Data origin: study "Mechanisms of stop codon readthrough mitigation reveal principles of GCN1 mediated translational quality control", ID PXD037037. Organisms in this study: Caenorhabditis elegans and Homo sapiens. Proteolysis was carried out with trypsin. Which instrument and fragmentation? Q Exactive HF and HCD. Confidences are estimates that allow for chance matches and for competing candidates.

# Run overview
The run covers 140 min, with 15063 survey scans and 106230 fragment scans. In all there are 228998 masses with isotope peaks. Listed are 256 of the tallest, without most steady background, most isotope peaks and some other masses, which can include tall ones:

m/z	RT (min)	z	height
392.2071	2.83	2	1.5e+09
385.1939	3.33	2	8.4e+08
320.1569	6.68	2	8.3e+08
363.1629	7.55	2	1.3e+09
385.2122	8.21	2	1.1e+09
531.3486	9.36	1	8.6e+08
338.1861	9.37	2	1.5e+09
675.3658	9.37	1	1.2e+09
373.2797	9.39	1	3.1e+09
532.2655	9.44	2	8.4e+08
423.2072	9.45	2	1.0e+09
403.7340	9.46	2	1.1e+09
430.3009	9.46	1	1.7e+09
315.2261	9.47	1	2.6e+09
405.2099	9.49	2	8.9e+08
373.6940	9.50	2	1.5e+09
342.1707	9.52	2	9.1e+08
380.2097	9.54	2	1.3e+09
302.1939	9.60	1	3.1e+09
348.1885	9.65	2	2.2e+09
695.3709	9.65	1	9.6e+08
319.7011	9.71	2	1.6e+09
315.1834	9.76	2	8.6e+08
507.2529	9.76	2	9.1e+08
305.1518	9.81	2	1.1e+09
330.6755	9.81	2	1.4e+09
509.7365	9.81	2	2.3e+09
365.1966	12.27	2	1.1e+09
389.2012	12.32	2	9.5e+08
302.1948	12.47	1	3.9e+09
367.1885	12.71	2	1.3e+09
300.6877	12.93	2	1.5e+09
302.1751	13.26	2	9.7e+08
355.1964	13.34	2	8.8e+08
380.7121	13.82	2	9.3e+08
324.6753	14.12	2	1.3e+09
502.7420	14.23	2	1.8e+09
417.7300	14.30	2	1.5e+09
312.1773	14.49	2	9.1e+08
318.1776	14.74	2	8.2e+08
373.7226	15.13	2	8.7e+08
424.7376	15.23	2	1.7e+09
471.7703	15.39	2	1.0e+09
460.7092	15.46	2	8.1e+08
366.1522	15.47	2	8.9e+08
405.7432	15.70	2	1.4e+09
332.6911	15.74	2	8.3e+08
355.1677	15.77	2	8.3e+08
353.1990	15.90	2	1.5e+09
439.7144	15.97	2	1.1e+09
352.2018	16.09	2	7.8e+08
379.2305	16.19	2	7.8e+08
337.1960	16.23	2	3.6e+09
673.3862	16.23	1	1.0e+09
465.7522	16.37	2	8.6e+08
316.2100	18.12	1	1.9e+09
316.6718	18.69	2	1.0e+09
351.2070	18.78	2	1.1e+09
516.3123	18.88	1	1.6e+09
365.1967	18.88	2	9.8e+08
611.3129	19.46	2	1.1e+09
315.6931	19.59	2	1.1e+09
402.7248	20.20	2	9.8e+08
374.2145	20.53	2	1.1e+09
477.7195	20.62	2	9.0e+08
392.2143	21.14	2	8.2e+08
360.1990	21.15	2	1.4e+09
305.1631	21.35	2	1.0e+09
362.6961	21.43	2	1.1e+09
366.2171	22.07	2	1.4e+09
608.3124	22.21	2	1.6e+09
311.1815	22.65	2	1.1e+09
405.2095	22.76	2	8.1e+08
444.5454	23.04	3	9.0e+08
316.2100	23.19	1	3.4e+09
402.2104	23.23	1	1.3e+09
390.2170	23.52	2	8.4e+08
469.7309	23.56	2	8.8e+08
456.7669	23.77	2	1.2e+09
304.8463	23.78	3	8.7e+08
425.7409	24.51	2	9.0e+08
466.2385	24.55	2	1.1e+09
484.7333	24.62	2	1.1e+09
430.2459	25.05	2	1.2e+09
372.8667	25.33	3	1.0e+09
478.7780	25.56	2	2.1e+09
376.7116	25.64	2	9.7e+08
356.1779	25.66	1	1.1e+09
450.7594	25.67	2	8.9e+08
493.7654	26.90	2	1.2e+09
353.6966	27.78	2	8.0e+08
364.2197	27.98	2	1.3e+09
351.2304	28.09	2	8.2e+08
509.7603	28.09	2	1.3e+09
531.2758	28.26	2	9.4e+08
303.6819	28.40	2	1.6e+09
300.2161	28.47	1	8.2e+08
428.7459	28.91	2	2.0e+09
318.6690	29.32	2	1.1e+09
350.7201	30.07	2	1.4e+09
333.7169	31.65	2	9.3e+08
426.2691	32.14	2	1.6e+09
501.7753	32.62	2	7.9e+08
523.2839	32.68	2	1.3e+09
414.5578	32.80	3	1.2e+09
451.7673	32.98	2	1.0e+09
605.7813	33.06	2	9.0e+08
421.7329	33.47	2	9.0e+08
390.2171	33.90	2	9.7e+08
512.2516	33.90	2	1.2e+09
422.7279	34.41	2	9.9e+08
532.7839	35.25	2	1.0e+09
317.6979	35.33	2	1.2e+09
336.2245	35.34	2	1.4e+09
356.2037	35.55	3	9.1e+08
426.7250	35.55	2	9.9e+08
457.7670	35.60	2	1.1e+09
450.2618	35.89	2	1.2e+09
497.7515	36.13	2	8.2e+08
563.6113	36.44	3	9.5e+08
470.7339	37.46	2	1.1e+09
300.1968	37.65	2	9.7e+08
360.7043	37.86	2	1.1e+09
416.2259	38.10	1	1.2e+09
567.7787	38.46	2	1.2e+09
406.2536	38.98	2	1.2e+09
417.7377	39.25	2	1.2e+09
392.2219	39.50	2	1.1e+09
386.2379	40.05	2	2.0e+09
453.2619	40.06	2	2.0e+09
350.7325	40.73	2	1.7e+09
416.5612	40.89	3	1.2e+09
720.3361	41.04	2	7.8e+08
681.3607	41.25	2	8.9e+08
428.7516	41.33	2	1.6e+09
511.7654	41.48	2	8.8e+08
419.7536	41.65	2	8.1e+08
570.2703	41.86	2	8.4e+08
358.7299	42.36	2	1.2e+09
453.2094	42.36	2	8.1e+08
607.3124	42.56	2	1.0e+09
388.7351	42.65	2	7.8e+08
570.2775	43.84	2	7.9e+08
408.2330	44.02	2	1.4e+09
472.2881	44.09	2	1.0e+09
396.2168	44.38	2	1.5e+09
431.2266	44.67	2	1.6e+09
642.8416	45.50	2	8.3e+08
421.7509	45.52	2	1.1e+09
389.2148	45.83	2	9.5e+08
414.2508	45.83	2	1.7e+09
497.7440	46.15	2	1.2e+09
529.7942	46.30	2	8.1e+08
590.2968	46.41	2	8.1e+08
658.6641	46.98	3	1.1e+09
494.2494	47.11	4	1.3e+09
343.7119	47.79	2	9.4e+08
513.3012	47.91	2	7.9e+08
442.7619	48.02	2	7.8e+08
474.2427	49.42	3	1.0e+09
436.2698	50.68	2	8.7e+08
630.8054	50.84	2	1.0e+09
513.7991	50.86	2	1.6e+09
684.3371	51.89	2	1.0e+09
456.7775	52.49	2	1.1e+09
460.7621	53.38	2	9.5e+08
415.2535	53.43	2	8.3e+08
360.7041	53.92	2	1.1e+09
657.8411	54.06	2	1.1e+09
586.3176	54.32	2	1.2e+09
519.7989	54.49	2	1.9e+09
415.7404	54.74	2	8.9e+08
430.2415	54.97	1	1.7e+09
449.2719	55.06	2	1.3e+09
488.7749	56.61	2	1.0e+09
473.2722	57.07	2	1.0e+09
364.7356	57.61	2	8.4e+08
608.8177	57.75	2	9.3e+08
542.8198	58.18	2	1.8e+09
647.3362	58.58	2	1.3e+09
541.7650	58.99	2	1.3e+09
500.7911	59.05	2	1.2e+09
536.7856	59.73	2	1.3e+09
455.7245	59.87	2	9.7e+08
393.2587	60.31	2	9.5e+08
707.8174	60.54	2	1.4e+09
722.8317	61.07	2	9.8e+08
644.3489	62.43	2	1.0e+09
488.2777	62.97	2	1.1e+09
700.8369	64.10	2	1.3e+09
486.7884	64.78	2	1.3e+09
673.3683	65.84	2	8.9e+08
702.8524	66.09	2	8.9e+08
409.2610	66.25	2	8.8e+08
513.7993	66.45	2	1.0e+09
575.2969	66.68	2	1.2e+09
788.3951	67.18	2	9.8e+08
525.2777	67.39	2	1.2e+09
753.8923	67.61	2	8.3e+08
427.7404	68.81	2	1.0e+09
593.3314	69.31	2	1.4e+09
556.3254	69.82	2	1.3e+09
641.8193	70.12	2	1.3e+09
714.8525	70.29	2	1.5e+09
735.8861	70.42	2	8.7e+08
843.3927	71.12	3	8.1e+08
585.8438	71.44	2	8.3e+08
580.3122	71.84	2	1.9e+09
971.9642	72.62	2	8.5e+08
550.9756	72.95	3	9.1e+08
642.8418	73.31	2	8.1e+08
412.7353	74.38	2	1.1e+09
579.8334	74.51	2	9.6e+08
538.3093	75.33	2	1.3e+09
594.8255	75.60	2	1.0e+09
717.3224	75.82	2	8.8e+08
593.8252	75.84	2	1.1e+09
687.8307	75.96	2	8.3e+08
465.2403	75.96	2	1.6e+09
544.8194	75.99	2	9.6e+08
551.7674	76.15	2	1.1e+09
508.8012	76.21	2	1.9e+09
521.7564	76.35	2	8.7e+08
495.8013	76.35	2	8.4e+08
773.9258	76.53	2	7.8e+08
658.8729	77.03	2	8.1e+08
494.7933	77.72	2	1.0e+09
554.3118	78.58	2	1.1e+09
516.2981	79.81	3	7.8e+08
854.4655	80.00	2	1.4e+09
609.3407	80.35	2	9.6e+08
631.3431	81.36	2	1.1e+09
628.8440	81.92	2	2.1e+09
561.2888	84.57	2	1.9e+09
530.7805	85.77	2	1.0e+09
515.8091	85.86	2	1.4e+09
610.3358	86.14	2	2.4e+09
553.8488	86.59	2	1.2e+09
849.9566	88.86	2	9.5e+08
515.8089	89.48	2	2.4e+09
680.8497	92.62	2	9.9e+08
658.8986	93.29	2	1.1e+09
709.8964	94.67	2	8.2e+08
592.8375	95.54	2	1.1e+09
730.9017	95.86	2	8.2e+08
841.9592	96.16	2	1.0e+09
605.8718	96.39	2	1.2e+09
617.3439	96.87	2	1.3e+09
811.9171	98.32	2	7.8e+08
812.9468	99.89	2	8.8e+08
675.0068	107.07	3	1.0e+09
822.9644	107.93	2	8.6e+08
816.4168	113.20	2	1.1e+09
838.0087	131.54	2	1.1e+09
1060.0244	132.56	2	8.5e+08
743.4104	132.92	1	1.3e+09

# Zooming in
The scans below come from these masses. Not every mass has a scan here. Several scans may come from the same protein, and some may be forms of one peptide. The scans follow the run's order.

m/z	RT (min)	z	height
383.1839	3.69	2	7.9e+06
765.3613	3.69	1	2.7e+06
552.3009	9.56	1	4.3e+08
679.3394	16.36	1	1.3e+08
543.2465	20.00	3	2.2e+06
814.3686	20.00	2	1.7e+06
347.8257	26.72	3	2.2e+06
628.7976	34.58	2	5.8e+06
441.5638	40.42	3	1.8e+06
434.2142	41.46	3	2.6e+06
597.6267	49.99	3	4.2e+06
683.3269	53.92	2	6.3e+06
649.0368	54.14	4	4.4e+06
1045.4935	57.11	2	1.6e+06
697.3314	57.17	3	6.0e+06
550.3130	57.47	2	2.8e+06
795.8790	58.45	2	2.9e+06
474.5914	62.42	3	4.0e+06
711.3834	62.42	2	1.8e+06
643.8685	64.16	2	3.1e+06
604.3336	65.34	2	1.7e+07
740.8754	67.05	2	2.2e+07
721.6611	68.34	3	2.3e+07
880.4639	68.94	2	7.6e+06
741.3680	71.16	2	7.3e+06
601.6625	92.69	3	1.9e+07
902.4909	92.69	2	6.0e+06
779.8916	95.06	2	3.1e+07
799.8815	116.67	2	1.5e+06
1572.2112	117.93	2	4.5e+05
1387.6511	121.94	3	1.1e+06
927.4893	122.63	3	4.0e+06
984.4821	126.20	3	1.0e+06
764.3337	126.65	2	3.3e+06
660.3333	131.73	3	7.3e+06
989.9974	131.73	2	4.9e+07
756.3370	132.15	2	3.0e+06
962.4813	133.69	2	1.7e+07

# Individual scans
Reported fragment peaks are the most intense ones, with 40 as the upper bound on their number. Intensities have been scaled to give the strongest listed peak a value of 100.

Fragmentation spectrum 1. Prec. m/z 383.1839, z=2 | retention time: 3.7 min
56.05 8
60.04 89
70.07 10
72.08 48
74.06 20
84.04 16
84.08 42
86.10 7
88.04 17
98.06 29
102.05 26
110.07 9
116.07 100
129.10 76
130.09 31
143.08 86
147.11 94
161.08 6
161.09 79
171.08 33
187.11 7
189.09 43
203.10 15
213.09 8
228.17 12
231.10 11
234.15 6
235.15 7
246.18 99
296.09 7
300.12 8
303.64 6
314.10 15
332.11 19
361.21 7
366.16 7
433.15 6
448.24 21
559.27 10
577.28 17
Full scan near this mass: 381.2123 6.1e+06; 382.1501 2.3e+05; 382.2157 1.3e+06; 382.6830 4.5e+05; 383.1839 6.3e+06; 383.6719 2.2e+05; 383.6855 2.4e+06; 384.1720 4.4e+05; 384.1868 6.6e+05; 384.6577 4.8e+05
Annotation:
y1: 147.11
y2: 246.18
y3: 361.21
y4: 448.24
y5: 577.28
b2: 189.09
y1-H2O: 129.10
y1-NH3: 130.09
y2-H2O: 228.17
y5-H2O: 559.27
b2-H2O: 171.08
b3-H2O: 300.12
a1: 60.04
a2: 161.09
internal-TE-CO: 203.10
internal-TE-H2O: 213.09
internal-TE: 231.10
internal-ESD-H2O: 314.10
internal-ESD: 332.11
internal-TESD: 433.15
imm. V: 72.08
imm. T: 74.06
imm. E-H2O: 84.04
imm. K-NH3: 84.08
imm. D: 88.04
imm. E: 102.05
Sequences that fit:
1. STESDVK | 99%
From: Ribosomal biogenesis protein LAS1L (LAS1L, Q9Y4W2, Homo sapiens)

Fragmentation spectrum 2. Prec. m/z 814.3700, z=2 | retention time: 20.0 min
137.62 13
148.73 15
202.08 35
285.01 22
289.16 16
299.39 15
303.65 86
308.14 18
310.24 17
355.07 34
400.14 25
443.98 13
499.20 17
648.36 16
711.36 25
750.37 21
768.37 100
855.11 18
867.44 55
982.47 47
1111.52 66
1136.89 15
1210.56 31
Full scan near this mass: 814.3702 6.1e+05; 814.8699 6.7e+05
Annotation:
y2: 289.16
y6: 711.36
y7: 768.37
y8: 867.44
y9: 982.47
y10: 1111.52
b2: 202.08
y7-H2O: 750.37
b4-H2O: 400.14
Sequences that fit:
1. SNSEVEDVGPTSHNR | 99%
From: Probable ATP-dependent RNA helicase DDX10 (DDX10, Q13206, Homo sapiens)

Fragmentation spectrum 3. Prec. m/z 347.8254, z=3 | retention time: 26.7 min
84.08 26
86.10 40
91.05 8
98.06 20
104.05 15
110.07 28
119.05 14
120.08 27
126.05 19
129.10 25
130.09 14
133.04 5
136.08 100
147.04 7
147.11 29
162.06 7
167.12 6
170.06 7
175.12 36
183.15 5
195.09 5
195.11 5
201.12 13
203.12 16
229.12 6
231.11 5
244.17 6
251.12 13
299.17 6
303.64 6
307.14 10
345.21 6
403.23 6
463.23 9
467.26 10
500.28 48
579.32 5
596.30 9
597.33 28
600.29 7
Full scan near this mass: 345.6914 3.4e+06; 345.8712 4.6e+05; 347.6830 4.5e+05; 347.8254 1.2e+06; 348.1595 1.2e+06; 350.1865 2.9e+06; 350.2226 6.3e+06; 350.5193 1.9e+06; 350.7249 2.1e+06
Annotation:
y1: 147.11
y2: 307.14
y4: 463.23
y5: 600.29
y1-H2O: 129.10
y1-NH3: 130.09
imm. K-NH3: 84.08
imm. M: 104.05
imm. H: 110.07
imm. F: 120.08
imm. C(cam): 133.04
imm. Y: 136.08
Sequences that fit:
1. YFMHGVC(cam)K | 99%
From: E3 ubiquitin-protein ligase makorin-1 (MKRN1, Q9UHC7, Homo sapiens)

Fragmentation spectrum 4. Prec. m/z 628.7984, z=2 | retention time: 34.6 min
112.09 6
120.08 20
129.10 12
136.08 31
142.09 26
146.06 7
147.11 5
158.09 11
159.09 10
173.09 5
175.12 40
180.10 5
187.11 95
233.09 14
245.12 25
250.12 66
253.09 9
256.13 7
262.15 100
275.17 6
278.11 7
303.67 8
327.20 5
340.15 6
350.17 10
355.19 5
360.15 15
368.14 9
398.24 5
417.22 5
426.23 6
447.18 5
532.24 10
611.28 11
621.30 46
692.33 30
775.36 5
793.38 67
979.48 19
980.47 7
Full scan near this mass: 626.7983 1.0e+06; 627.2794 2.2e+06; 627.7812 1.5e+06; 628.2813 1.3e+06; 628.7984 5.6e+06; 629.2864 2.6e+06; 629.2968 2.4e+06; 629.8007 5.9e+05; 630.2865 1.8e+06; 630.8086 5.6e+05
Annotation:
y1: 175.12
y2: 262.15
y5: 621.30
y6: 692.33
y7: 793.38
y8: 979.48
b2: 278.11
y1-NH3: 158.09
y2-NH3: 245.12
b3-NH3: 447.18
a2: 250.12
internal-TA: 173.09
internal-YK(cm): 350.17
internal-PFD: 360.15
imm. R-NH3: 112.09
imm. F: 120.08
imm. Y: 136.08
Sequences that fit:
1. NYK(cm)TAPFDSR | 75%
2. none of these | 25%
From: Cytochrome c oxidase subunit 6B1 (COX6B1, P14854, Homo sapiens), if the peptide is right

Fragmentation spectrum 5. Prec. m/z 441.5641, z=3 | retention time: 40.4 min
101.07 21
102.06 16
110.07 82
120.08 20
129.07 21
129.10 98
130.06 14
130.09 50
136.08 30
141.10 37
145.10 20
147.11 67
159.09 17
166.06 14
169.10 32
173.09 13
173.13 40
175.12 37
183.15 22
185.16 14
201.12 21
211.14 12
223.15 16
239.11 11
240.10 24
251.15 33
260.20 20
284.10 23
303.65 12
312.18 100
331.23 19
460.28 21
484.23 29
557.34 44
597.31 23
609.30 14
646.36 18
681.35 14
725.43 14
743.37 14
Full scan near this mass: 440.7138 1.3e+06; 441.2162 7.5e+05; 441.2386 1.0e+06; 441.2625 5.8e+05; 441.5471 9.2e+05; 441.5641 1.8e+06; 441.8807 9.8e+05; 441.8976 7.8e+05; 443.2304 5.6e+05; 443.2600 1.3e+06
Annotation:
y1: 175.12
y2: 312.18
y4: 484.23
y5: 597.31
b2-H2O: 239.11
b2-NH3: 240.10
b5-H2O: 609.30
a1: 101.07
imm. E: 102.06
imm. H: 110.07
Sequences that fit:
1. QQLEQVLGDHR | 90%
From: Spindle and centriole-associated protein 1 (SPICE1, Q8N0Z3, Homo sapiens)

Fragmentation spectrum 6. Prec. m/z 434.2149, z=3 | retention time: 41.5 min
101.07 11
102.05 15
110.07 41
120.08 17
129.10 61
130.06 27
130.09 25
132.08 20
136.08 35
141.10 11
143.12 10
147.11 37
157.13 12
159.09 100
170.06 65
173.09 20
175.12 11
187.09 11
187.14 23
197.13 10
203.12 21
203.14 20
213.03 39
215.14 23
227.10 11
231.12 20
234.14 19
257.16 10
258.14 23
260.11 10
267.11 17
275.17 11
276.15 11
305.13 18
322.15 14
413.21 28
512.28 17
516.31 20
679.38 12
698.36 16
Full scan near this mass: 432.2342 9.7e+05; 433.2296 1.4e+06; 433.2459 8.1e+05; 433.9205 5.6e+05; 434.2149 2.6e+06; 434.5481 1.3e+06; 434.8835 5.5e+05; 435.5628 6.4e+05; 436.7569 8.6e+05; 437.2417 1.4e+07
Annotation:
y1: 147.11
y2: 276.15
y3: 413.21
y4: 512.28
y5: 698.36
y1-H2O: 129.10
y1-NH3: 130.09
y2-H2O: 258.14
imm. E: 102.05
imm. H: 110.07
imm. Y: 136.08
imm. W: 159.09
Sequences that fit:
1. NPEYVWVHEK | 99%
From: Probable ATP-dependent RNA helicase DDX10 (DDX10, Q13206, Homo sapiens)

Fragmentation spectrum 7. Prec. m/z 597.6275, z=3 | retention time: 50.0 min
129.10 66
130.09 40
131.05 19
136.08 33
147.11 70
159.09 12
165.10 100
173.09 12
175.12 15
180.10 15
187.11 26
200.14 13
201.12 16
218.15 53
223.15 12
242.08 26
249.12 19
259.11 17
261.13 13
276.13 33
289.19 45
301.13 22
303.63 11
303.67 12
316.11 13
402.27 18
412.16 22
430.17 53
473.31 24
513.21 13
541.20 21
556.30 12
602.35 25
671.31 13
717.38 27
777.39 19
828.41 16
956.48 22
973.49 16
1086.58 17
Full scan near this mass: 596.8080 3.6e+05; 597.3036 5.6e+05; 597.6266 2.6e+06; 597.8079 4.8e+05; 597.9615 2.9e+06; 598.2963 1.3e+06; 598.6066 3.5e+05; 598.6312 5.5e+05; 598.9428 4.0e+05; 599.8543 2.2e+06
Annotation:
y1: 147.11
y2: 218.15
y3: 289.19
y4: 402.27
y5: 473.31
y6: 602.35
y7: 717.38
y9: 973.49
y10: 1086.58
b2: 276.13
y1-H2O: 129.10
y1-NH3: 130.09
y2-H2O: 200.14
y2-NH3: 201.12
y8-NH3: 828.41
b2-NH3: 259.11
internal-YH: 301.13
internal-N(deam)EA: 316.11
internal-EYH-H2O: 412.16
internal-EYH: 430.17
imm. Y: 136.08
Sequences that fit:
1. FQEYHIQQN(deam)EALAAK | 98%
From: Mitochondrial import inner membrane translocase subunit Tim9 (TIMM9, Q9Y5J7, Homo sapiens)

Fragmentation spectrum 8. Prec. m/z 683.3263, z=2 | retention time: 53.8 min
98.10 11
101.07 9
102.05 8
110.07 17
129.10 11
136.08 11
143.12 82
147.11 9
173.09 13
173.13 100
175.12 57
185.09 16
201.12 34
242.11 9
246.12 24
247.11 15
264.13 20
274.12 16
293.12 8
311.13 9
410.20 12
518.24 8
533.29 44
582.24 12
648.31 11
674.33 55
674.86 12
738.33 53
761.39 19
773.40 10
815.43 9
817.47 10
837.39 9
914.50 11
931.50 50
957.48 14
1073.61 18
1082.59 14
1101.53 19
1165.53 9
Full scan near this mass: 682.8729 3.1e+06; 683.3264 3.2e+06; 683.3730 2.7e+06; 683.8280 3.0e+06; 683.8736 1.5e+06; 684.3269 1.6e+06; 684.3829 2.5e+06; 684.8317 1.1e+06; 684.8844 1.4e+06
Annotation:
y1: 175.12
y4: 582.24
y6: 738.33
y7: 837.39
y11: 1165.53
b2: 201.12
y4-CH4SO: 518.24
y6-CH4SO: 674.33
y7-CH4SO: 773.40
y7-H2O²⁺: 410.20
y9-CH4SO: 957.48
y11-CH4SO: 1101.53
a2: 173.13
internal-SGP: 242.11
imm. E: 102.05
Sequences that fit:
1. SISGPSVGVM(ox)EMR | 50%
2. SISGPSVGVMEM(ox)R | 40%
The site of the modification is ambiguous.
From: Nucleoporin NUP35 (NUP35, Q8NFH5, Homo sapiens)

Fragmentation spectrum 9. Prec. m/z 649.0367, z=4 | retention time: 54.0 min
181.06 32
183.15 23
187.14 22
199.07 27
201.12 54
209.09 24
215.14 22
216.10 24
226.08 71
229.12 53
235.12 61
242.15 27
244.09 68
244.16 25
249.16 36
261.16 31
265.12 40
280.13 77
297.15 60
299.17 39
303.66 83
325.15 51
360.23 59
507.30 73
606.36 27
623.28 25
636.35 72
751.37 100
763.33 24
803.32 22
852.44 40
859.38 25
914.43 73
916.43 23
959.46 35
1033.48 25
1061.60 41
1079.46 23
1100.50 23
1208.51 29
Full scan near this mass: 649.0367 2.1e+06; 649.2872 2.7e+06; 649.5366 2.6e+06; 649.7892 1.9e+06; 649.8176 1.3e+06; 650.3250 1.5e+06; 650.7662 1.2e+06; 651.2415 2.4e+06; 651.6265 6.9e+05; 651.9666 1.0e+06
Annotation:
y3: 360.23
y4: 507.30
y5: 636.35
y6: 751.37
y7: 914.43
y9: 1100.50
b2: 244.09
b2-H2O: 226.08
b3-H2O: 325.15
b7-H2O: 859.38
a2: 216.10
Sequences that fit:
1. ENVEYIEREESDGEYDEFGRK | 90%
From: Zinc finger Ran-binding domain-containing protein 2 (ZRANB2, O95218, Homo sapiens)

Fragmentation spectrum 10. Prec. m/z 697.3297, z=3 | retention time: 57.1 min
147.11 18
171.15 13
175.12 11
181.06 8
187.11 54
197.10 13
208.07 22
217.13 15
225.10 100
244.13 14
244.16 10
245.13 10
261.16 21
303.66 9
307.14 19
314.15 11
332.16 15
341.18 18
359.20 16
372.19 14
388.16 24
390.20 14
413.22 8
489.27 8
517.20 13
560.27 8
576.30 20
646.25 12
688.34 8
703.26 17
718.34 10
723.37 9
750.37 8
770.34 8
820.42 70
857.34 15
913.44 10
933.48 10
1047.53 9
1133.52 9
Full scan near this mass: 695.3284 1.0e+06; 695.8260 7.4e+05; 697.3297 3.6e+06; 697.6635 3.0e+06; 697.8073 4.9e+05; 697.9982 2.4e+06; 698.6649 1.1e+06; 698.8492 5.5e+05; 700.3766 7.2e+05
Annotation:
y1: 147.11
y2: 261.16
y3: 390.20
y4: 489.27
y5: 576.30
y6: 723.37
y7: 820.42
y9: 1047.53
b2: 225.10
b3: 388.16
b4: 517.20
b5: 646.25
b6: 703.26
b8: 857.34
y2-NH3: 244.13
y3-H2O: 372.19
a2: 197.10
internal-SV: 187.11
internal-PF-CO: 217.13
internal-PF: 245.13
internal-PFS-H2O: 314.15
internal-PFS: 332.16
internal-PGK(cm): 341.18
Sequences that fit:
1. SHYEEGPGK(cm)NLPFSVENK | 75%
2. none of these | 25%
From: Cytochrome c oxidase subunit 7C, mitochondrial (COX7C, P15954, Homo sapiens), if the peptide is right

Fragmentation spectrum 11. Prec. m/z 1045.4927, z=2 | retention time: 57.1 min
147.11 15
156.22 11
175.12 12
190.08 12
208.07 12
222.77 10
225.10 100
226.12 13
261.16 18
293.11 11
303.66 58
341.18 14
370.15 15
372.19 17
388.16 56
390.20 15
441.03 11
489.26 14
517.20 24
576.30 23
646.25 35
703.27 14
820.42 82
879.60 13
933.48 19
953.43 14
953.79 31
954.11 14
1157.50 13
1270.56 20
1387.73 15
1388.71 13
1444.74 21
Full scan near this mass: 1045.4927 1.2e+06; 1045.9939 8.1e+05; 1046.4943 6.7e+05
Annotation:
y1: 147.11
y2: 261.16
y3: 390.20
y4: 489.26
y5: 576.30
y7: 820.42
y12: 1387.73
y13: 1444.74
b2: 225.10
b3: 388.16
b4: 517.20
b5: 646.25
b6: 703.27
b10: 1157.50
b11: 1270.56
y3-H2O: 372.19
b3-H2O: 370.15
internal-YE: 293.11
internal-PGK(cm): 341.18
Sequences that fit:
1. SHYEEGPGK(cm)NLPFSVENK | 70%
2. none of these | 30%
From: Cytochrome c oxidase subunit 7C, mitochondrial (COX7C, P15954, Homo sapiens), if the peptide is right

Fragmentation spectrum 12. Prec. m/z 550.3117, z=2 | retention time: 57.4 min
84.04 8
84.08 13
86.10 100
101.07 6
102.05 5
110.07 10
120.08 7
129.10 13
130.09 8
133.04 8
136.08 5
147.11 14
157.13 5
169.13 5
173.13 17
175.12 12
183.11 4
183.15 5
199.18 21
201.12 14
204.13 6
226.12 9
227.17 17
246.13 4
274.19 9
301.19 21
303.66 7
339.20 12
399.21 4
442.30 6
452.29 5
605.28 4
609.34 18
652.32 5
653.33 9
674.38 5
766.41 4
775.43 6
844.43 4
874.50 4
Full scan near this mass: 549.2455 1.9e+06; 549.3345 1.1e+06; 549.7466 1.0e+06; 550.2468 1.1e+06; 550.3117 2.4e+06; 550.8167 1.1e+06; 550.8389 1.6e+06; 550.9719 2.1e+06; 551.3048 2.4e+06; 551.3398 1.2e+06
Annotation:
y1: 147.11
y2: 204.13
y3: 301.19
b2: 201.12
y1-H2O: 129.10
y1-NH3: 130.09
b2-H2O: 183.11
a2: 173.13
internal-II-CO: 199.18
internal-PQ: 226.12
internal-II: 227.17
internal-PQI: 339.20
internal-PQII: 452.29
imm. Q-NH3: 84.04
imm. K-NH3: 84.08
imm. L/I: 86.10
imm. Q: 101.07
Sequences that fit:
1. SLM(ox)PQIIPGK | 90%
From: Protein O-mannosyl-transferase TMTC3 (TMTC3, Q6ZXV5, Homo sapiens)

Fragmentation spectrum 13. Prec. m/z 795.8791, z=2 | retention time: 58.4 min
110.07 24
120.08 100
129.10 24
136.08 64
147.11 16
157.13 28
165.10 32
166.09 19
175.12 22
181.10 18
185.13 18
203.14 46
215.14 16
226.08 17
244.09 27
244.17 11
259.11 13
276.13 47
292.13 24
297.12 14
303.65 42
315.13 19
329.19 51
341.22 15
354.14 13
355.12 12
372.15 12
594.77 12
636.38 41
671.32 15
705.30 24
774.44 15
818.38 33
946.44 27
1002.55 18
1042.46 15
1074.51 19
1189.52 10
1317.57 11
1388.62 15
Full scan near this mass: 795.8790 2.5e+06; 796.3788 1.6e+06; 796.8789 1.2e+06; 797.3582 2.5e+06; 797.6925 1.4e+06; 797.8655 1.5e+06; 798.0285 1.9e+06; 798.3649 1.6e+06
Annotation:
y2: 203.14
b2: 276.13
b5: 705.30
b6: 818.38
b7: 946.44
b8: 1074.51
b9²⁺: 594.77
b10: 1317.57
b11: 1388.62
y2-H2O: 185.13
b2-NH3: 259.11
internal-NE-H2O: 226.08
internal-NE: 244.09
internal-NEA-H2O: 297.12
internal-NEA: 315.13
internal-QNE-H2O: 354.14
internal-QNE: 372.15
imm. H: 110.07
imm. F: 120.08
imm. Y: 136.08
Sequences that fit:
1. FQEYHIQQNEALA | 99%
From: Mitochondrial import inner membrane translocase subunit Tim9 (TIMM9, Q9Y5J7, Homo sapiens)

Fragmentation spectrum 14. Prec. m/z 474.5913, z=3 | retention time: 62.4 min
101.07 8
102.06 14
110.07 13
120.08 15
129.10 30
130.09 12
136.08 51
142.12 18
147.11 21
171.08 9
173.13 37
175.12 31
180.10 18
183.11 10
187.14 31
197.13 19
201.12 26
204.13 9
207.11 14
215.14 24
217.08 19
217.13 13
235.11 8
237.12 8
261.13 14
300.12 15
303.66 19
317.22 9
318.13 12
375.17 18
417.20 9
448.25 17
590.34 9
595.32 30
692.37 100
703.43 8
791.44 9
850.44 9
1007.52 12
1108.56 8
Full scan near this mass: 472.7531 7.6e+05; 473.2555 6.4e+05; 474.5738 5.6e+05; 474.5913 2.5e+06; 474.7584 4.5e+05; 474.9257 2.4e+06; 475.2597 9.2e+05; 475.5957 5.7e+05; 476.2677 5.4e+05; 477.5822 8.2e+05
Annotation:
y1: 175.12
y3: 448.25
y4: 595.32
y5: 692.37
y6: 791.44
y8: 1007.52
y9: 1108.56
b2: 215.14
b2-H2O: 197.13
a2: 187.14
internal-TSE-H2O: 300.12
internal-TSE: 318.13
internal-VTSE: 417.20
imm. E: 102.06
imm. F: 120.08
Sequences that fit:
1. ITVTSEVPFSK(cm)R | 75%
2. none of these | 25%
From: Large ribosomal subunit protein eL22 (RPL22, P35268, Homo sapiens), if the peptide is right

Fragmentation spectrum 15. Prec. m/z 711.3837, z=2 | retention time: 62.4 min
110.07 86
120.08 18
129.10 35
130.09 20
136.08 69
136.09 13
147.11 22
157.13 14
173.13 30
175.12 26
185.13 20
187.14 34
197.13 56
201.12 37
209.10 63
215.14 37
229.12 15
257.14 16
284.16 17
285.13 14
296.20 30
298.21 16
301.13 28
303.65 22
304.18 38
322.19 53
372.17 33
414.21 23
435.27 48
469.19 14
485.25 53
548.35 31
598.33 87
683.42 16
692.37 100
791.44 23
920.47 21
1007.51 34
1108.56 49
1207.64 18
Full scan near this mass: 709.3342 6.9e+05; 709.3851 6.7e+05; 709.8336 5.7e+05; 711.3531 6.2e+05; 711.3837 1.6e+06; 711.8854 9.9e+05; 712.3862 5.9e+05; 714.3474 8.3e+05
Annotation:
y1: 175.12
y5: 692.37
y6: 791.44
y7: 920.47
y8: 1007.51
y9: 1108.56
y10: 1207.64
b2: 215.14
b2-H2O: 197.13
b3-H2O: 296.20
a2: 187.14
imm. F: 120.08
Sequences that fit:
1. ITVTSEVPFSK(cm)R | 70%
2. none of these | 30%
From: Large ribosomal subunit protein eL22 (RPL22, P35268, Homo sapiens), if the peptide is right

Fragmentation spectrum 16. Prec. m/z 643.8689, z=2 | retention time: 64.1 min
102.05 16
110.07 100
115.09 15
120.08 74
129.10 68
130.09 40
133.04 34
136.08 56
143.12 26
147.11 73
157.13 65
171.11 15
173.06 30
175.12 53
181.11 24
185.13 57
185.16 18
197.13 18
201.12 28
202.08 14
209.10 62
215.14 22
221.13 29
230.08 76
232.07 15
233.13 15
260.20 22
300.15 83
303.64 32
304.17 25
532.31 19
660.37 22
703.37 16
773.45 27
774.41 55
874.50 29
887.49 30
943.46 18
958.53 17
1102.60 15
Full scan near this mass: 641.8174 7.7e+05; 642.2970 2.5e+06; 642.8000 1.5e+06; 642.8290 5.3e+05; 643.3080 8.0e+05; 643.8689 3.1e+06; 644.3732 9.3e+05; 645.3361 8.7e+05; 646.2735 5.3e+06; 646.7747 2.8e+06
Annotation:
y1: 147.11
y2: 260.20
y5: 532.31
y6: 660.37
y7: 773.45
y8: 874.50
y10: 1102.60
b2: 185.13
b3: 300.15
y1-H2O: 129.10
y1-NH3: 130.09
a2: 157.13
Sequences that fit:
1. IADLTLQNSAIK | 99%
From: Spindle and centriole-associated protein 1 (SPICE1, Q8N0Z3, Homo sapiens)
Probably mixed in: GLC(cam)AIAQAESLR, 2+, precursor 644.84. Ions: b2 171.11, y1 175.12, y6 703.37, y7 774.41, y8 887.49, y9 958.53

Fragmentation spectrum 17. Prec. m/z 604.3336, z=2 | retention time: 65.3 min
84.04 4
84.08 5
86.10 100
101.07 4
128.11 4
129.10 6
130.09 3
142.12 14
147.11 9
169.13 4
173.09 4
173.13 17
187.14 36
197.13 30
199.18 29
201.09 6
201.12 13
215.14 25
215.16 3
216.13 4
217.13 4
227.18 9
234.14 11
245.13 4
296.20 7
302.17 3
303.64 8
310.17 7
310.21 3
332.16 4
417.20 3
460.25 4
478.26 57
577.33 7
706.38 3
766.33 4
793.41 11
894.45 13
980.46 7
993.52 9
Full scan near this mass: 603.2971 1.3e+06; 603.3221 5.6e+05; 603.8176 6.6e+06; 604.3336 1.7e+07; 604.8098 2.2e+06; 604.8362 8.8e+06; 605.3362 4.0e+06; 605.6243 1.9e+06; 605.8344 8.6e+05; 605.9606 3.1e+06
Annotation:
y1: 147.11
y2: 234.14
y4: 478.26
y5: 577.33
y6: 706.38
y7: 793.41
y8: 894.45
y9: 993.52
b2: 215.14
y1-H2O: 129.10
y1-NH3: 130.09
y2-H2O: 216.13
y4-H2O: 460.25
b2-H2O: 197.13
b3-H2O: 296.20
a2: 187.14
internal-TV-CO: 173.13
internal-TV: 201.12
internal-PF-CO: 217.13
internal-PF: 245.13
internal-TVT: 302.17
internal-VTSE: 417.20
imm. E-H2O: 84.04
imm. K-NH3: 84.08
imm. L/I: 86.10
Sequences that fit:
1. ITVTSEVPFSK | 99%
From: Large ribosomal subunit protein eL22 (RPL22, P35268, Homo sapiens)

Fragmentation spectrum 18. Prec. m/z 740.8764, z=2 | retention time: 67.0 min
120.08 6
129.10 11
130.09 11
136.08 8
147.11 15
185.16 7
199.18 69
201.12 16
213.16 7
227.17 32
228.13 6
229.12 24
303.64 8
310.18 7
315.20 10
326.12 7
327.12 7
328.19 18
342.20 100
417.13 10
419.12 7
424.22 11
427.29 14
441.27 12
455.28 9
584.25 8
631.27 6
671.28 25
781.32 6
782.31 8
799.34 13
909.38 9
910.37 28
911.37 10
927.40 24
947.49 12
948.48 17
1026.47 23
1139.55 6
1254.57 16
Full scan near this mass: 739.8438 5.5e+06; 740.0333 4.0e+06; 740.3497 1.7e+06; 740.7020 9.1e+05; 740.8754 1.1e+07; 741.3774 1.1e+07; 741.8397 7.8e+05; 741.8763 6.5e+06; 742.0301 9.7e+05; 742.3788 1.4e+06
Annotation:
y1: 147.11
y2: 310.18
y3: 424.22
y4: 584.25
y5: 671.28
y6: 799.34
y7: 927.40
y8: 1026.47
y9: 1139.55
y10: 1254.57
b2: 227.17
b3: 342.20
b4: 455.28
y1-H2O: 129.10
y1-NH3: 130.09
y6-NH3: 782.31
y7-H2O: 909.38
y7-NH3: 910.37
a2: 199.18
a4: 427.29
internal-LV-CO: 185.16
internal-LD-CO: 201.12
internal-LV: 213.16
internal-VQ: 228.13
internal-LD: 229.12
internal-DLV: 328.19
internal-LDLV: 441.27
imm. Y: 136.08
Sequences that fit:
1. LLDLVQQSC(cam)NYK | 99%
From: NHP2-like protein 1 (SNU13, P55769, Homo sapiens)

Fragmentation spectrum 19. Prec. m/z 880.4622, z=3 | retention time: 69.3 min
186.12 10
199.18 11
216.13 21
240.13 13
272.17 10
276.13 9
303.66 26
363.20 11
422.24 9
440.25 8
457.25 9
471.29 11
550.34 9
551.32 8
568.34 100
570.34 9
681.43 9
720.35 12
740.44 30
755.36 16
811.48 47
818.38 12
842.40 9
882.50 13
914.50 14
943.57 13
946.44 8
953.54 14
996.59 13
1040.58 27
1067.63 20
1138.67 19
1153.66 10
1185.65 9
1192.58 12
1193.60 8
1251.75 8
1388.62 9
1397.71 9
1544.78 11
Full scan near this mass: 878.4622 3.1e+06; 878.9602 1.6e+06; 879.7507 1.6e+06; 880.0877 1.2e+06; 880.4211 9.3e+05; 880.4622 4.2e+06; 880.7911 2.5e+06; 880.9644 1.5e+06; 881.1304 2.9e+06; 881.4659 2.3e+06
Compared with scan 13, the neutral mass is about 1048.62 Da heavier. The peaks in common include scan 13's b2, b6, b7 and b11. Shifted by that mass: that scan's y2 to 1251.75 (y12 here).
Annotation:
y2: 272.17
y4: 457.25
y5: 570.34
y7: 740.44
y8: 811.48
y9: 996.59
y10: 1067.63
y11: 1138.67
y12: 1251.75
b2: 276.13
b6: 818.38
b7: 946.44
b11: 1388.62
Sequences that fit:
1. FQEYHIQQNEALAAK(cam)AGLLGQPR | 90%
From: Mitochondrial import inner membrane translocase subunit Tim9 (TIMM9, Q9Y5J7, Homo sapiens)

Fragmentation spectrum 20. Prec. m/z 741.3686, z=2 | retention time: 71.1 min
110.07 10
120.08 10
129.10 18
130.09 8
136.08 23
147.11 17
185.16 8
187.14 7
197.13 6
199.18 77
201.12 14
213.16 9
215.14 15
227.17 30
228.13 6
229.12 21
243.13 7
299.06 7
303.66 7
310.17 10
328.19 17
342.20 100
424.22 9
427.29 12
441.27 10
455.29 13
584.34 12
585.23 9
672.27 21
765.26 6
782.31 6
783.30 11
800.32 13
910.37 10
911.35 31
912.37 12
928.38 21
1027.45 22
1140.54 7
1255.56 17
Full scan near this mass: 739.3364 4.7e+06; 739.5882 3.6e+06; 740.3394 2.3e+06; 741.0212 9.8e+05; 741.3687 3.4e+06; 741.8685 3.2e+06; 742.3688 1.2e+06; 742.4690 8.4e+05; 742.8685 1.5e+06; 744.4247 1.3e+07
Relative to scan 18, the neutral mass is about 0.98 Da heavier. Shared peaks include scan 18's b2, b3, b4, y1 and y2. Moved by the same mass: that scan's y4 to 585.23, y5 to 672.27, y6 to 800.32, y7 to 928.38, y8 to 1027.45.
Annotation:
y1: 147.11
y2: 310.17
y4: 585.23
y5: 672.27
y6: 800.32
y7: 928.38
y8: 1027.45
y9: 1140.54
y10: 1255.56
b2: 227.17
b3: 342.20
b4: 455.29
y1-H2O: 129.10
y1-NH3: 130.09
y6-H2O: 782.31
y6-NH3: 783.30
y7-H2O: 910.37
y7-NH3: 911.35
a2: 199.18
a4: 427.29
internal-LV-CO: 185.16
internal-LD-CO: 201.12
internal-LV: 213.16
internal-VQ: 228.13
internal-LD: 229.12
internal-DLV: 328.19
internal-LDLV: 441.27
imm. Y: 136.08
Sequences that fit:
1. LLDLVQQSC(cam)N(deam)YK | 95%
From: NHP2-like protein 1 (SNU13, P55769, Homo sapiens)

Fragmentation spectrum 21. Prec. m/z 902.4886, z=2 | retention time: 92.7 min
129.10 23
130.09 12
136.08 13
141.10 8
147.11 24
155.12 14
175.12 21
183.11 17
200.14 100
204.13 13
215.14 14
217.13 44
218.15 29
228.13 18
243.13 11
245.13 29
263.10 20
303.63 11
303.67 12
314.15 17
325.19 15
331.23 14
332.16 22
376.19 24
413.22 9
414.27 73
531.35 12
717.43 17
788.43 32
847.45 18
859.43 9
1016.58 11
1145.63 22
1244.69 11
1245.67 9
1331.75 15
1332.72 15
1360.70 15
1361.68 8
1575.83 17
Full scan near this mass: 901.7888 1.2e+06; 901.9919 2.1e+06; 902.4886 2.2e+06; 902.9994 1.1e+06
Annotation:
y1: 147.11
y2: 218.15
y3: 331.23
y5: 531.35
y6: 717.43
y11: 1332.72
b2: 228.13
b3: 325.19
y1-H2O: 129.10
y1-NH3: 130.09
a2: 200.14
internal-PFS-H2O: 314.15
internal-PFS: 332.16
Sequences that fit:
1. NLPFSVENK(cm)WSLLAK | 70%
2. none of these | 30%
From: Cytochrome c oxidase subunit 7C, mitochondrial (COX7C, P15954, Homo sapiens), if the peptide is right

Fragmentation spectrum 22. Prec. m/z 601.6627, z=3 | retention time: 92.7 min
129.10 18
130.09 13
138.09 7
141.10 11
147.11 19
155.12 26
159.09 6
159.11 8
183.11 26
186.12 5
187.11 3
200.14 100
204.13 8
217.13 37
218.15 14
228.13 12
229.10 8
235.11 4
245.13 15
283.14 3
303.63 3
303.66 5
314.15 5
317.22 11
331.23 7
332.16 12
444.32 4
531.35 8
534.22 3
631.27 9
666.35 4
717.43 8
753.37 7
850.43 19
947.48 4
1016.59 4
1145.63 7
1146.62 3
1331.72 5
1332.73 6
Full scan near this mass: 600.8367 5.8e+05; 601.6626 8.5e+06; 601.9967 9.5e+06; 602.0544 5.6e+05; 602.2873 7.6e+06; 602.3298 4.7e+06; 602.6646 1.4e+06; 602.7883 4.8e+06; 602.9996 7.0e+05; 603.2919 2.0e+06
Annotation:
y1: 147.11
y2: 218.15
y3: 331.23
y4: 444.32
y5: 531.35
y6: 717.43
y8: 1016.59
y9: 1145.63
y11: 1331.72
b2: 228.13
y1-H2O: 129.10
y1-NH3: 130.09
a2: 200.14
internal-SV-CO: 159.11
internal-SV: 187.11
internal-PF-CO: 217.13
internal-FS: 235.11
internal-PF: 245.13
internal-PFS-H2O: 314.15
internal-PFS: 332.16
imm. W: 159.09
y11 isotope: 1332.73
Sequences that fit:
1. NLPFSVENK(cam)WSLLAK | 75%
2. none of these | 25%
From: Cytochrome c oxidase subunit 7C, mitochondrial (COX7C, P15954, Homo sapiens), if the peptide is right

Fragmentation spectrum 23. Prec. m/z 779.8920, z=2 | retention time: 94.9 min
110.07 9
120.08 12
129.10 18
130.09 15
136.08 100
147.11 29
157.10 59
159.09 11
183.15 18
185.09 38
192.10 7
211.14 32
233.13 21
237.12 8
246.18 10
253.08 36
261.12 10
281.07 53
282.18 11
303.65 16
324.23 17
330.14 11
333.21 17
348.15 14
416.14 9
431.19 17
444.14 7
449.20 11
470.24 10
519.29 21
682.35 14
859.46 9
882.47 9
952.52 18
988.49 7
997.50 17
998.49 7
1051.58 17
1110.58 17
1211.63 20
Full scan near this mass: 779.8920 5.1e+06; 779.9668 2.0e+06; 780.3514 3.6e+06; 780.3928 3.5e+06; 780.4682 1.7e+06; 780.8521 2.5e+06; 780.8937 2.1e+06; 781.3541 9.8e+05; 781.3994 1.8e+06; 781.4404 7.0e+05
Annotation:
y1: 147.11
y2: 246.18
y3: 333.21
y4: 519.29
y5: 682.35
y7: 882.47
y8: 997.50
y9: 1110.58
y10: 1211.63
b2: 185.09
b3: 348.15
b4: 449.20
y1-H2O: 129.10
y1-NH3: 130.09
b3-H2O: 330.14
b4-H2O: 431.19
a2: 157.10
internal-PY-CO: 233.13
internal-PY: 261.12
imm. Y: 136.08
imm. W: 159.09
Sequences that fit:
1. SPYTLDSLYWSVK | 99%
From: Ribosomal biogenesis protein LAS1L (LAS1L, Q9Y4W2, Homo sapiens)

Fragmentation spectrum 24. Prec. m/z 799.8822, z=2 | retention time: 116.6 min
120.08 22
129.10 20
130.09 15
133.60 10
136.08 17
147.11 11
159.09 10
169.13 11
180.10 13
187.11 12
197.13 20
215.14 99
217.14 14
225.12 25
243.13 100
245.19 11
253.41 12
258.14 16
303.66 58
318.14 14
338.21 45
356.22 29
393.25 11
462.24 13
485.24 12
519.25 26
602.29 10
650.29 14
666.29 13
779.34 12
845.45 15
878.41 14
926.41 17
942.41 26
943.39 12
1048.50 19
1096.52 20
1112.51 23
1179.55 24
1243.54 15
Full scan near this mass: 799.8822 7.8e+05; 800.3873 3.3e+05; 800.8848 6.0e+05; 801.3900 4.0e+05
Annotation:
y1: 147.11
y3: 462.24
y4: 519.25
y5: 650.29
y6: 779.34
y7: 926.41
y9: 1096.52
y10: 1243.54
b2: 243.13
b3: 356.22
y1-H2O: 129.10
y1-NH3: 130.09
y2-H2O: 258.14
y10-CH4SO: 1179.55
b2-H2O: 225.12
b3-H2O: 338.21
b4-H2O: 485.24
a2: 215.14
imm. F: 120.08
imm. W: 159.09
Sequences that fit:
1. ELLM(ox)GIFEMGWEK | 98%
From: Probable ATP-dependent RNA helicase DDX6 (DDX6, P26196, Homo sapiens)

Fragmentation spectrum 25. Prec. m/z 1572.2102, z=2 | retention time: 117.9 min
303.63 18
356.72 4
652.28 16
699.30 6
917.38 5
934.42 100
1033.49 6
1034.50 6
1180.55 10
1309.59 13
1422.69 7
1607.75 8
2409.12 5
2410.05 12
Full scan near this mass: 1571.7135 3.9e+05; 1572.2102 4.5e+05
Annotation:
y5: 652.28
y8: 934.42
y9: 1033.49
y10: 1180.55
y11: 1309.59
y14: 1607.75
y9 isotope: 1034.50
Sequences that fit:
1. N(deam)SNFATVGAGSEDWVNAIEFVPGQPYC(cam)GR | 35%
2. NSN(deam)FATVGAGSEDWVNAIEFVPGQPYC(cam)GR | 25%
3. NSNFATVGAGSEDWVNAIEFVPGQPYC(cam)GR at M+1 | 15%
4. NSNFATVGAGSEDWVN(deam)AIEFVPGQPYC(cam)GR | 15%
Deamidation and a 13C precursor both add about 1 Da.
From: E3 ubiquitin-protein ligase makorin-1 (MKRN1, Q9UHC7, Homo sapiens)

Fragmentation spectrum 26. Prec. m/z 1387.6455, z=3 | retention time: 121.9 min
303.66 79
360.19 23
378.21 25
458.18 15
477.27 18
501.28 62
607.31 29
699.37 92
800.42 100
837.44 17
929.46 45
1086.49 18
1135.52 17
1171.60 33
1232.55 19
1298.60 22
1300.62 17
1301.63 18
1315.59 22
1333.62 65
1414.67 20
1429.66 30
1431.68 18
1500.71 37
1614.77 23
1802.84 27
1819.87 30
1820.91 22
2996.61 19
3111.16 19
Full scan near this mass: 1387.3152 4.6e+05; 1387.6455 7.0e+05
Annotation:
y4: 501.28
y6: 699.37
y7: 800.42
y8: 929.46
y10: 1171.60
y11: 1300.62
y12: 1429.66
y13: 1500.71
b11: 1135.52
b12: 1232.55
b13: 1333.62
b13-H2O: 1315.59
internal-PPPSLD: 607.31
y11 isotope: 1301.63
Sequences that fit:
1. GLGC(cam)QTLGPHNPTPPPSLDMFAEELAEEELETPTPTQR at M+1 | 90%
From: CD2 antigen cytoplasmic tail-binding protein 2 (CD2BP2, O95400, Homo sapiens)

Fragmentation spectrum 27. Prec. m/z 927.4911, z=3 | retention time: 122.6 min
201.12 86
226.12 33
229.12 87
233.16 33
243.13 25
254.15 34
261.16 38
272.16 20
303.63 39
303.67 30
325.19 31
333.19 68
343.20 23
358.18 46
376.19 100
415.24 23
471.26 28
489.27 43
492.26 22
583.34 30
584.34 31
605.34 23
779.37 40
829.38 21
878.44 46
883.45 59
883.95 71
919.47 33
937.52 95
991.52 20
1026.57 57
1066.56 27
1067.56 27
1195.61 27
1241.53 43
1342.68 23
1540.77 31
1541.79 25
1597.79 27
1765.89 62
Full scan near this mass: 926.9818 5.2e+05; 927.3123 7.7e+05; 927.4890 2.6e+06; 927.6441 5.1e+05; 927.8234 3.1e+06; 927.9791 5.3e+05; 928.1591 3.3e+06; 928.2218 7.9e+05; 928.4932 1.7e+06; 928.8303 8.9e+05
Annotation:
y2: 333.19
y4: 583.34
y8: 937.52
y9: 1066.56
y10: 1195.61
y11: 1342.68
y13: 1540.77
y14: 1597.79
y16: 1765.89
y16²⁺: 883.45
b2: 229.12
b3: 376.19
b4: 489.27
b3-H2O: 358.18
b4-H2O: 471.26
b5-H2O: 584.34
a2: 201.12
internal-PAG: 226.12
internal-FL-CO: 233.16
internal-ASI-H2O: 254.15
internal-FL: 261.16
internal-ASI: 272.16
internal-LAAS: 343.20
internal-PGTVH: 492.26
internal-PGTVHI: 605.34
y16²⁺ isotope: 883.95
Sequences that fit:
1. EVFLLAASIAPAGPTFEEPGTVHIWK | 90%
From: ADP-ribosylation factor-like protein 10 (ARL10, Q8N8L6, Homo sapiens)

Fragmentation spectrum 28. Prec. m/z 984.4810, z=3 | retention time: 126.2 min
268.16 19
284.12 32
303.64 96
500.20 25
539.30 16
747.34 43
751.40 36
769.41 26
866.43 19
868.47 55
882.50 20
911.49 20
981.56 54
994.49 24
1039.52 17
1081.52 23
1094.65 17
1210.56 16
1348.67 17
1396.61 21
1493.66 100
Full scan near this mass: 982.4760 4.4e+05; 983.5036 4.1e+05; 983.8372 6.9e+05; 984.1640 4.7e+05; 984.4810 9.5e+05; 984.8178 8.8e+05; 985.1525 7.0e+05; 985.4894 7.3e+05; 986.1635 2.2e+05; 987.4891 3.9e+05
Annotation:
y6: 751.40
y7: 866.43
y8: 994.49
y10: 1210.56
y12: 1396.61
y13: 1493.66
y13²⁺: 747.34
b9: 868.47
b10: 981.56
b11: 1094.65
internal-PGI: 268.16
internal-PGE: 284.12
internal-PGETD: 500.20
Sequences that fit:
1. VPGITIATDIIC(cam)GFPGETDQDFQETVK | 90%
From: Threonylcarbamoyladenosine tRNA methylthiotransferase (CDKAL1, Q5VV42, Homo sapiens)

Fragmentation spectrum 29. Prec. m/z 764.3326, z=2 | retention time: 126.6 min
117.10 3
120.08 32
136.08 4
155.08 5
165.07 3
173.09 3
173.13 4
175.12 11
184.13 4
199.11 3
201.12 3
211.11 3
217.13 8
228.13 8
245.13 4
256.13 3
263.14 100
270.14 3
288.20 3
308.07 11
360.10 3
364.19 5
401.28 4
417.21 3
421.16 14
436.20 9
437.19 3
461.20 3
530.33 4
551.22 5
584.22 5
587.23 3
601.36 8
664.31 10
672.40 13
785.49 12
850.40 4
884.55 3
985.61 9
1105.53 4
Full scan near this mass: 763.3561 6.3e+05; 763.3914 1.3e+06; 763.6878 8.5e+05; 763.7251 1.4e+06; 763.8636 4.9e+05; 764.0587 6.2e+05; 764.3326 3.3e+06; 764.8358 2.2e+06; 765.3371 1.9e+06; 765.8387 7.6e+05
Annotation:
y2: 263.14
y3: 364.19
b2: 308.07
b3: 421.16
b4: 584.22
y2-H2O: 245.13
y4-H2O: 417.21
internal-AT-H2O: 155.08
internal-AT: 173.09
internal-TP: 199.11
internal-ATP: 270.14
imm. F: 120.08
imm. Y: 136.08
Sequences that fit:
1. M(ox)C(cam)LYFGSAFATPF | 80%
2. none of these | 20%
From: Cytochrome c oxidase subunit 7C, mitochondrial (COX7C, P15954, Homo sapiens), if the peptide is right

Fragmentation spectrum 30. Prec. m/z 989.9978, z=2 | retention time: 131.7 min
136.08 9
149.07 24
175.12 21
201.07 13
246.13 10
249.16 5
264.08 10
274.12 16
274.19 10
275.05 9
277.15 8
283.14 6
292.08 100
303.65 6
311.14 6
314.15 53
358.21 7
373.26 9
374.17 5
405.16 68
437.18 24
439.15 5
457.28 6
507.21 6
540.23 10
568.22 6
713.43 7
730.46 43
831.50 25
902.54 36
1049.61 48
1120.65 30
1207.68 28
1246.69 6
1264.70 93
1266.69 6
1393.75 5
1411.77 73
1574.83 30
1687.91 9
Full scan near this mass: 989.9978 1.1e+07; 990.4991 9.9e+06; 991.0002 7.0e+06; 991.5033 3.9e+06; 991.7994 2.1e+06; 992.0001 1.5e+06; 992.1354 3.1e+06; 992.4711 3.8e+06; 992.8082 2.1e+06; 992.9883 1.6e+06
Annotation:
y1: 175.12
y2: 274.19
y3: 373.26
y6: 730.46
y7: 831.50
y8: 902.54
y9: 1049.61
y10: 1120.65
y11: 1207.68
y12: 1264.70
y13: 1411.77
y14: 1574.83
y15: 1687.91
b2: 292.08
b3: 405.16
b4: 568.22
y6-NH3: 713.43
y12-H2O: 1246.69
y13-H2O: 1393.75
a2: 264.08
a4: 540.23
internal-C(cam)L-CO: 246.13
internal-LY-CO: 249.16
internal-C(cam)L: 274.12
internal-LY: 277.15
internal-YF-CO: 283.14
internal-YF: 311.14
internal-PFL: 358.21
internal-C(cam)LY: 437.18
internal-PFLV: 457.28
imm. Y: 136.08
Sequences that fit:
1. MC(cam)LYFGSAFATPFLVVR | 99%
From: Cytochrome c oxidase subunit 7C, mitochondrial (COX7C, P15954, Homo sapiens)

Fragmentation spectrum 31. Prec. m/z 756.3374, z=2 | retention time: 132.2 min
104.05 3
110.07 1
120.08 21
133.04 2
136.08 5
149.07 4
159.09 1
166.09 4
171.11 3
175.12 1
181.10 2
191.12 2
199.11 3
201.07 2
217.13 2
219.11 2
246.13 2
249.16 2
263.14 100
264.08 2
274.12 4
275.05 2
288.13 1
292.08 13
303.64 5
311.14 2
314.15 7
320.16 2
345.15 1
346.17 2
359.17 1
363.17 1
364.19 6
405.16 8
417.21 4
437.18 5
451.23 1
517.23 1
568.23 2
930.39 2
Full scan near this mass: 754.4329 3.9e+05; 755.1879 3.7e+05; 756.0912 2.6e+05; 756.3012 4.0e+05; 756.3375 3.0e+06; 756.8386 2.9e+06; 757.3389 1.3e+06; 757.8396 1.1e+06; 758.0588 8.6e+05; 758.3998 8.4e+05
Relative to scan 30, this peptide measures about 467.32 Da lighter. The peaks in common include scan 30's b2, b3 and b4. Moved by the same mass: that scan's y6 to 263.14 (y2 here), y7 to 364.19 (y3 here).
Annotation:
y1: 166.09
y2: 263.14
y3: 364.19
b2: 292.08
b3: 405.16
b4: 568.23
b8: 930.39
y3-H2O: 346.17
y4-H2O: 417.21
a2: 264.08
internal-TP-CO: 171.11
internal-TP-H2O: 181.10
internal-AF-CO: 191.12
internal-TP: 199.11
internal-AF: 219.11
internal-C(cam)L-CO: 246.13
internal-C(cam)L: 274.12
internal-YF: 311.14
internal-FAT: 320.16
internal-FGSA: 363.17
imm. M: 104.05
imm. F: 120.08
imm. C(cam): 133.04
imm. Y: 136.08
Sequences that fit:
1. MC(cam)LYFGSAFATPF | 99%
From: Cytochrome c oxidase subunit 7C, mitochondrial (COX7C, P15954, Homo sapiens)

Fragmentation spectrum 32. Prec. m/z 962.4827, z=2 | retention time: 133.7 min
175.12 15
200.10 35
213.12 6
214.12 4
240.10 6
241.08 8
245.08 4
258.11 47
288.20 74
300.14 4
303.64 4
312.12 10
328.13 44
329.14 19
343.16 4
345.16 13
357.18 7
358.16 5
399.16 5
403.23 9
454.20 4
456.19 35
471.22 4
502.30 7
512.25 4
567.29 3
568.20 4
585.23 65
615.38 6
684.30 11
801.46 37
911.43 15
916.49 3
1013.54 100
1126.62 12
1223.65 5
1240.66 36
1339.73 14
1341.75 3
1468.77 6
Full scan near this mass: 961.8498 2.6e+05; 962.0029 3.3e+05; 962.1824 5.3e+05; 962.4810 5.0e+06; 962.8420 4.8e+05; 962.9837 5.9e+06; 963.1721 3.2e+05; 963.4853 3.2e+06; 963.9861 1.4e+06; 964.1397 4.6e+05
Annotation:
y1: 175.12
y2: 288.20
y3: 403.23
y4: 502.30
y5: 615.38
y6: 801.46
y7: 916.49
y8: 1013.54
y9: 1126.62
y10: 1240.66
y11: 1339.73
y12: 1468.77
b3: 328.13
b4: 456.19
b5: 585.23
b6: 684.30
b8: 911.43
a3: 300.14
internal-AQ: 200.10
internal-VN: 214.12
internal-QE-H2O: 240.10
internal-QE: 258.11
internal-AQE: 329.14
internal-EVN: 343.16
internal-QEV: 357.18
internal-PDW: 399.16
internal-QEVN: 471.22
internal-IPDW: 512.25
Sequences that fit:
1. C(pyrocam)LAQEVNIPDWIVDLR | 70%
2. none of these | 30%
From: Ribosomal biogenesis protein LAS1L (LAS1L, Q9Y4W2, Homo sapiens), if the peptide is right

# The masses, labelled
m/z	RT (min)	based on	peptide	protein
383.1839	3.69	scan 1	STESDVK	LAS1L
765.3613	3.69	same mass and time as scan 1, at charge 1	STESDVK	LAS1L
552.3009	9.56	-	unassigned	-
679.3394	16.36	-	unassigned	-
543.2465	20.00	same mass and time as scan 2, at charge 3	SNSEVEDVGPTSHNR	DDX10
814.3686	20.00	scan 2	SNSEVEDVGPTSHNR	DDX10
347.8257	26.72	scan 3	YFMHGVC(cam)K	MKRN1
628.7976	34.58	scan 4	NYK(cm)TAPFDSR (uncertain)	COX6B1, if the peptide is right
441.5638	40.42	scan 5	QQLEQVLGDHR	SPICE1
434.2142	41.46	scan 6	NPEYVWVHEK	DDX10
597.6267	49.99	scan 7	FQEYHIQQN(deam)EALAAK	TIMM9
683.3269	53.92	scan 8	SISGPSVGVM(ox)EMR (site uncertain)	NUP35
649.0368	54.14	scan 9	ENVEYIEREESDGEYDEFGRK	ZRANB2
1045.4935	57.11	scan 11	SHYEEGPGK(cm)NLPFSVENK (uncertain)	COX7C, if the peptide is right
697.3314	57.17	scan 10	SHYEEGPGK(cm)NLPFSVENK (uncertain)	COX7C, if the peptide is right
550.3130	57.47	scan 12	SLM(ox)PQIIPGK	TMTC3
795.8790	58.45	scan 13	FQEYHIQQNEALA	TIMM9
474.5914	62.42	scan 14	ITVTSEVPFSK(cm)R (uncertain)	RPL22, if the peptide is right
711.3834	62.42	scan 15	ITVTSEVPFSK(cm)R (uncertain)	RPL22, if the peptide is right
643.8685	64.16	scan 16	IADLTLQNSAIK	SPICE1
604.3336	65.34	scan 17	ITVTSEVPFSK	RPL22
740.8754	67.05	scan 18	LLDLVQQSC(cam)NYK	SNU13
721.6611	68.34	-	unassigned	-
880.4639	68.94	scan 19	FQEYHIQQNEALAAK(cam)AGLLGQPR	TIMM9
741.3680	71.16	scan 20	LLDLVQQSC(cam)N(deam)YK	SNU13
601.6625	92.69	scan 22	NLPFSVENK(cam)WSLLAK (uncertain)	COX7C, if the peptide is right
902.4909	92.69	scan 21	NLPFSVENK(cm)WSLLAK (uncertain)	COX7C, if the peptide is right
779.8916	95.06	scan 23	SPYTLDSLYWSVK	LAS1L
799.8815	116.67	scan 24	ELLM(ox)GIFEMGWEK	DDX6
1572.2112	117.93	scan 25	N(deam)SNFATVGAGSEDWVNAIEFVPGQPYC(cam)GR (uncertain)	MKRN1
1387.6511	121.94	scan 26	GLGC(cam)QTLGPHNPTPPPSLDMFAEELAEEELETPTPTQR at M+1	CD2BP2
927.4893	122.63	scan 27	EVFLLAASIAPAGPTFEEPGTVHIWK	ARL10
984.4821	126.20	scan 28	VPGITIATDIIC(cam)GFPGETDQDFQETVK	CDKAL1
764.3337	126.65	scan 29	M(ox)C(cam)LYFGSAFATPF (uncertain)	COX7C, if the peptide is right
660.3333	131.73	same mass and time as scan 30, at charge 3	MC(cam)LYFGSAFATPFLVVR	COX7C
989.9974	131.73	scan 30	MC(cam)LYFGSAFATPFLVVR	COX7C
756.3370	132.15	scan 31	MC(cam)LYFGSAFATPF	COX7C
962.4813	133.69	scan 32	C(pyrocam)LAQEVNIPDWIVDLR (uncertain)	LAS1L, if the peptide is right

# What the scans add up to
- Scans 1 and 23: 2 peptides of Ribosomal biogenesis protein LAS1L (LAS1L, Q9Y4W2, Homo sapiens). These scans cover residues 235-241 and 528-540 of its 734 residues. Scan 32 may belong here too.
- Scans 2 and 6: 2 peptides of Probable ATP-dependent RNA helicase DDX10 (DDX10, Q13206, Homo sapiens). These scans cover residues 270-279 and 829-843 of its 875 residues.
- Scans 3 and 25: 2 peptides of E3 ubiquitin-protein ligase makorin-1 (MKRN1, Q9UHC7, Homo sapiens). These scans cover residues 63-70 and 153-181 of its 482 residues.
- Scans 5 and 16: 2 peptides of Spindle and centriole-associated protein 1 (SPICE1, Q8N0Z3, Homo sapiens). These scans cover residues 398-408 and 672-683 of its 855 residues.
- Scans 7, 13 and 19: 3 peptides of Mitochondrial import inner membrane translocase subunit Tim9 (TIMM9, Q9Y5J7, Homo sapiens). These scans cover residues 67-89 of its 89 residues.
- Scans 30 and 31: 2 peptides of Cytochrome c oxidase subunit 7C, mitochondrial (COX7C, P15954, Homo sapiens). These scans cover residues 41-57 of its 63 residues. Scans 10, 11, 21, 22 and 29 may belong here too.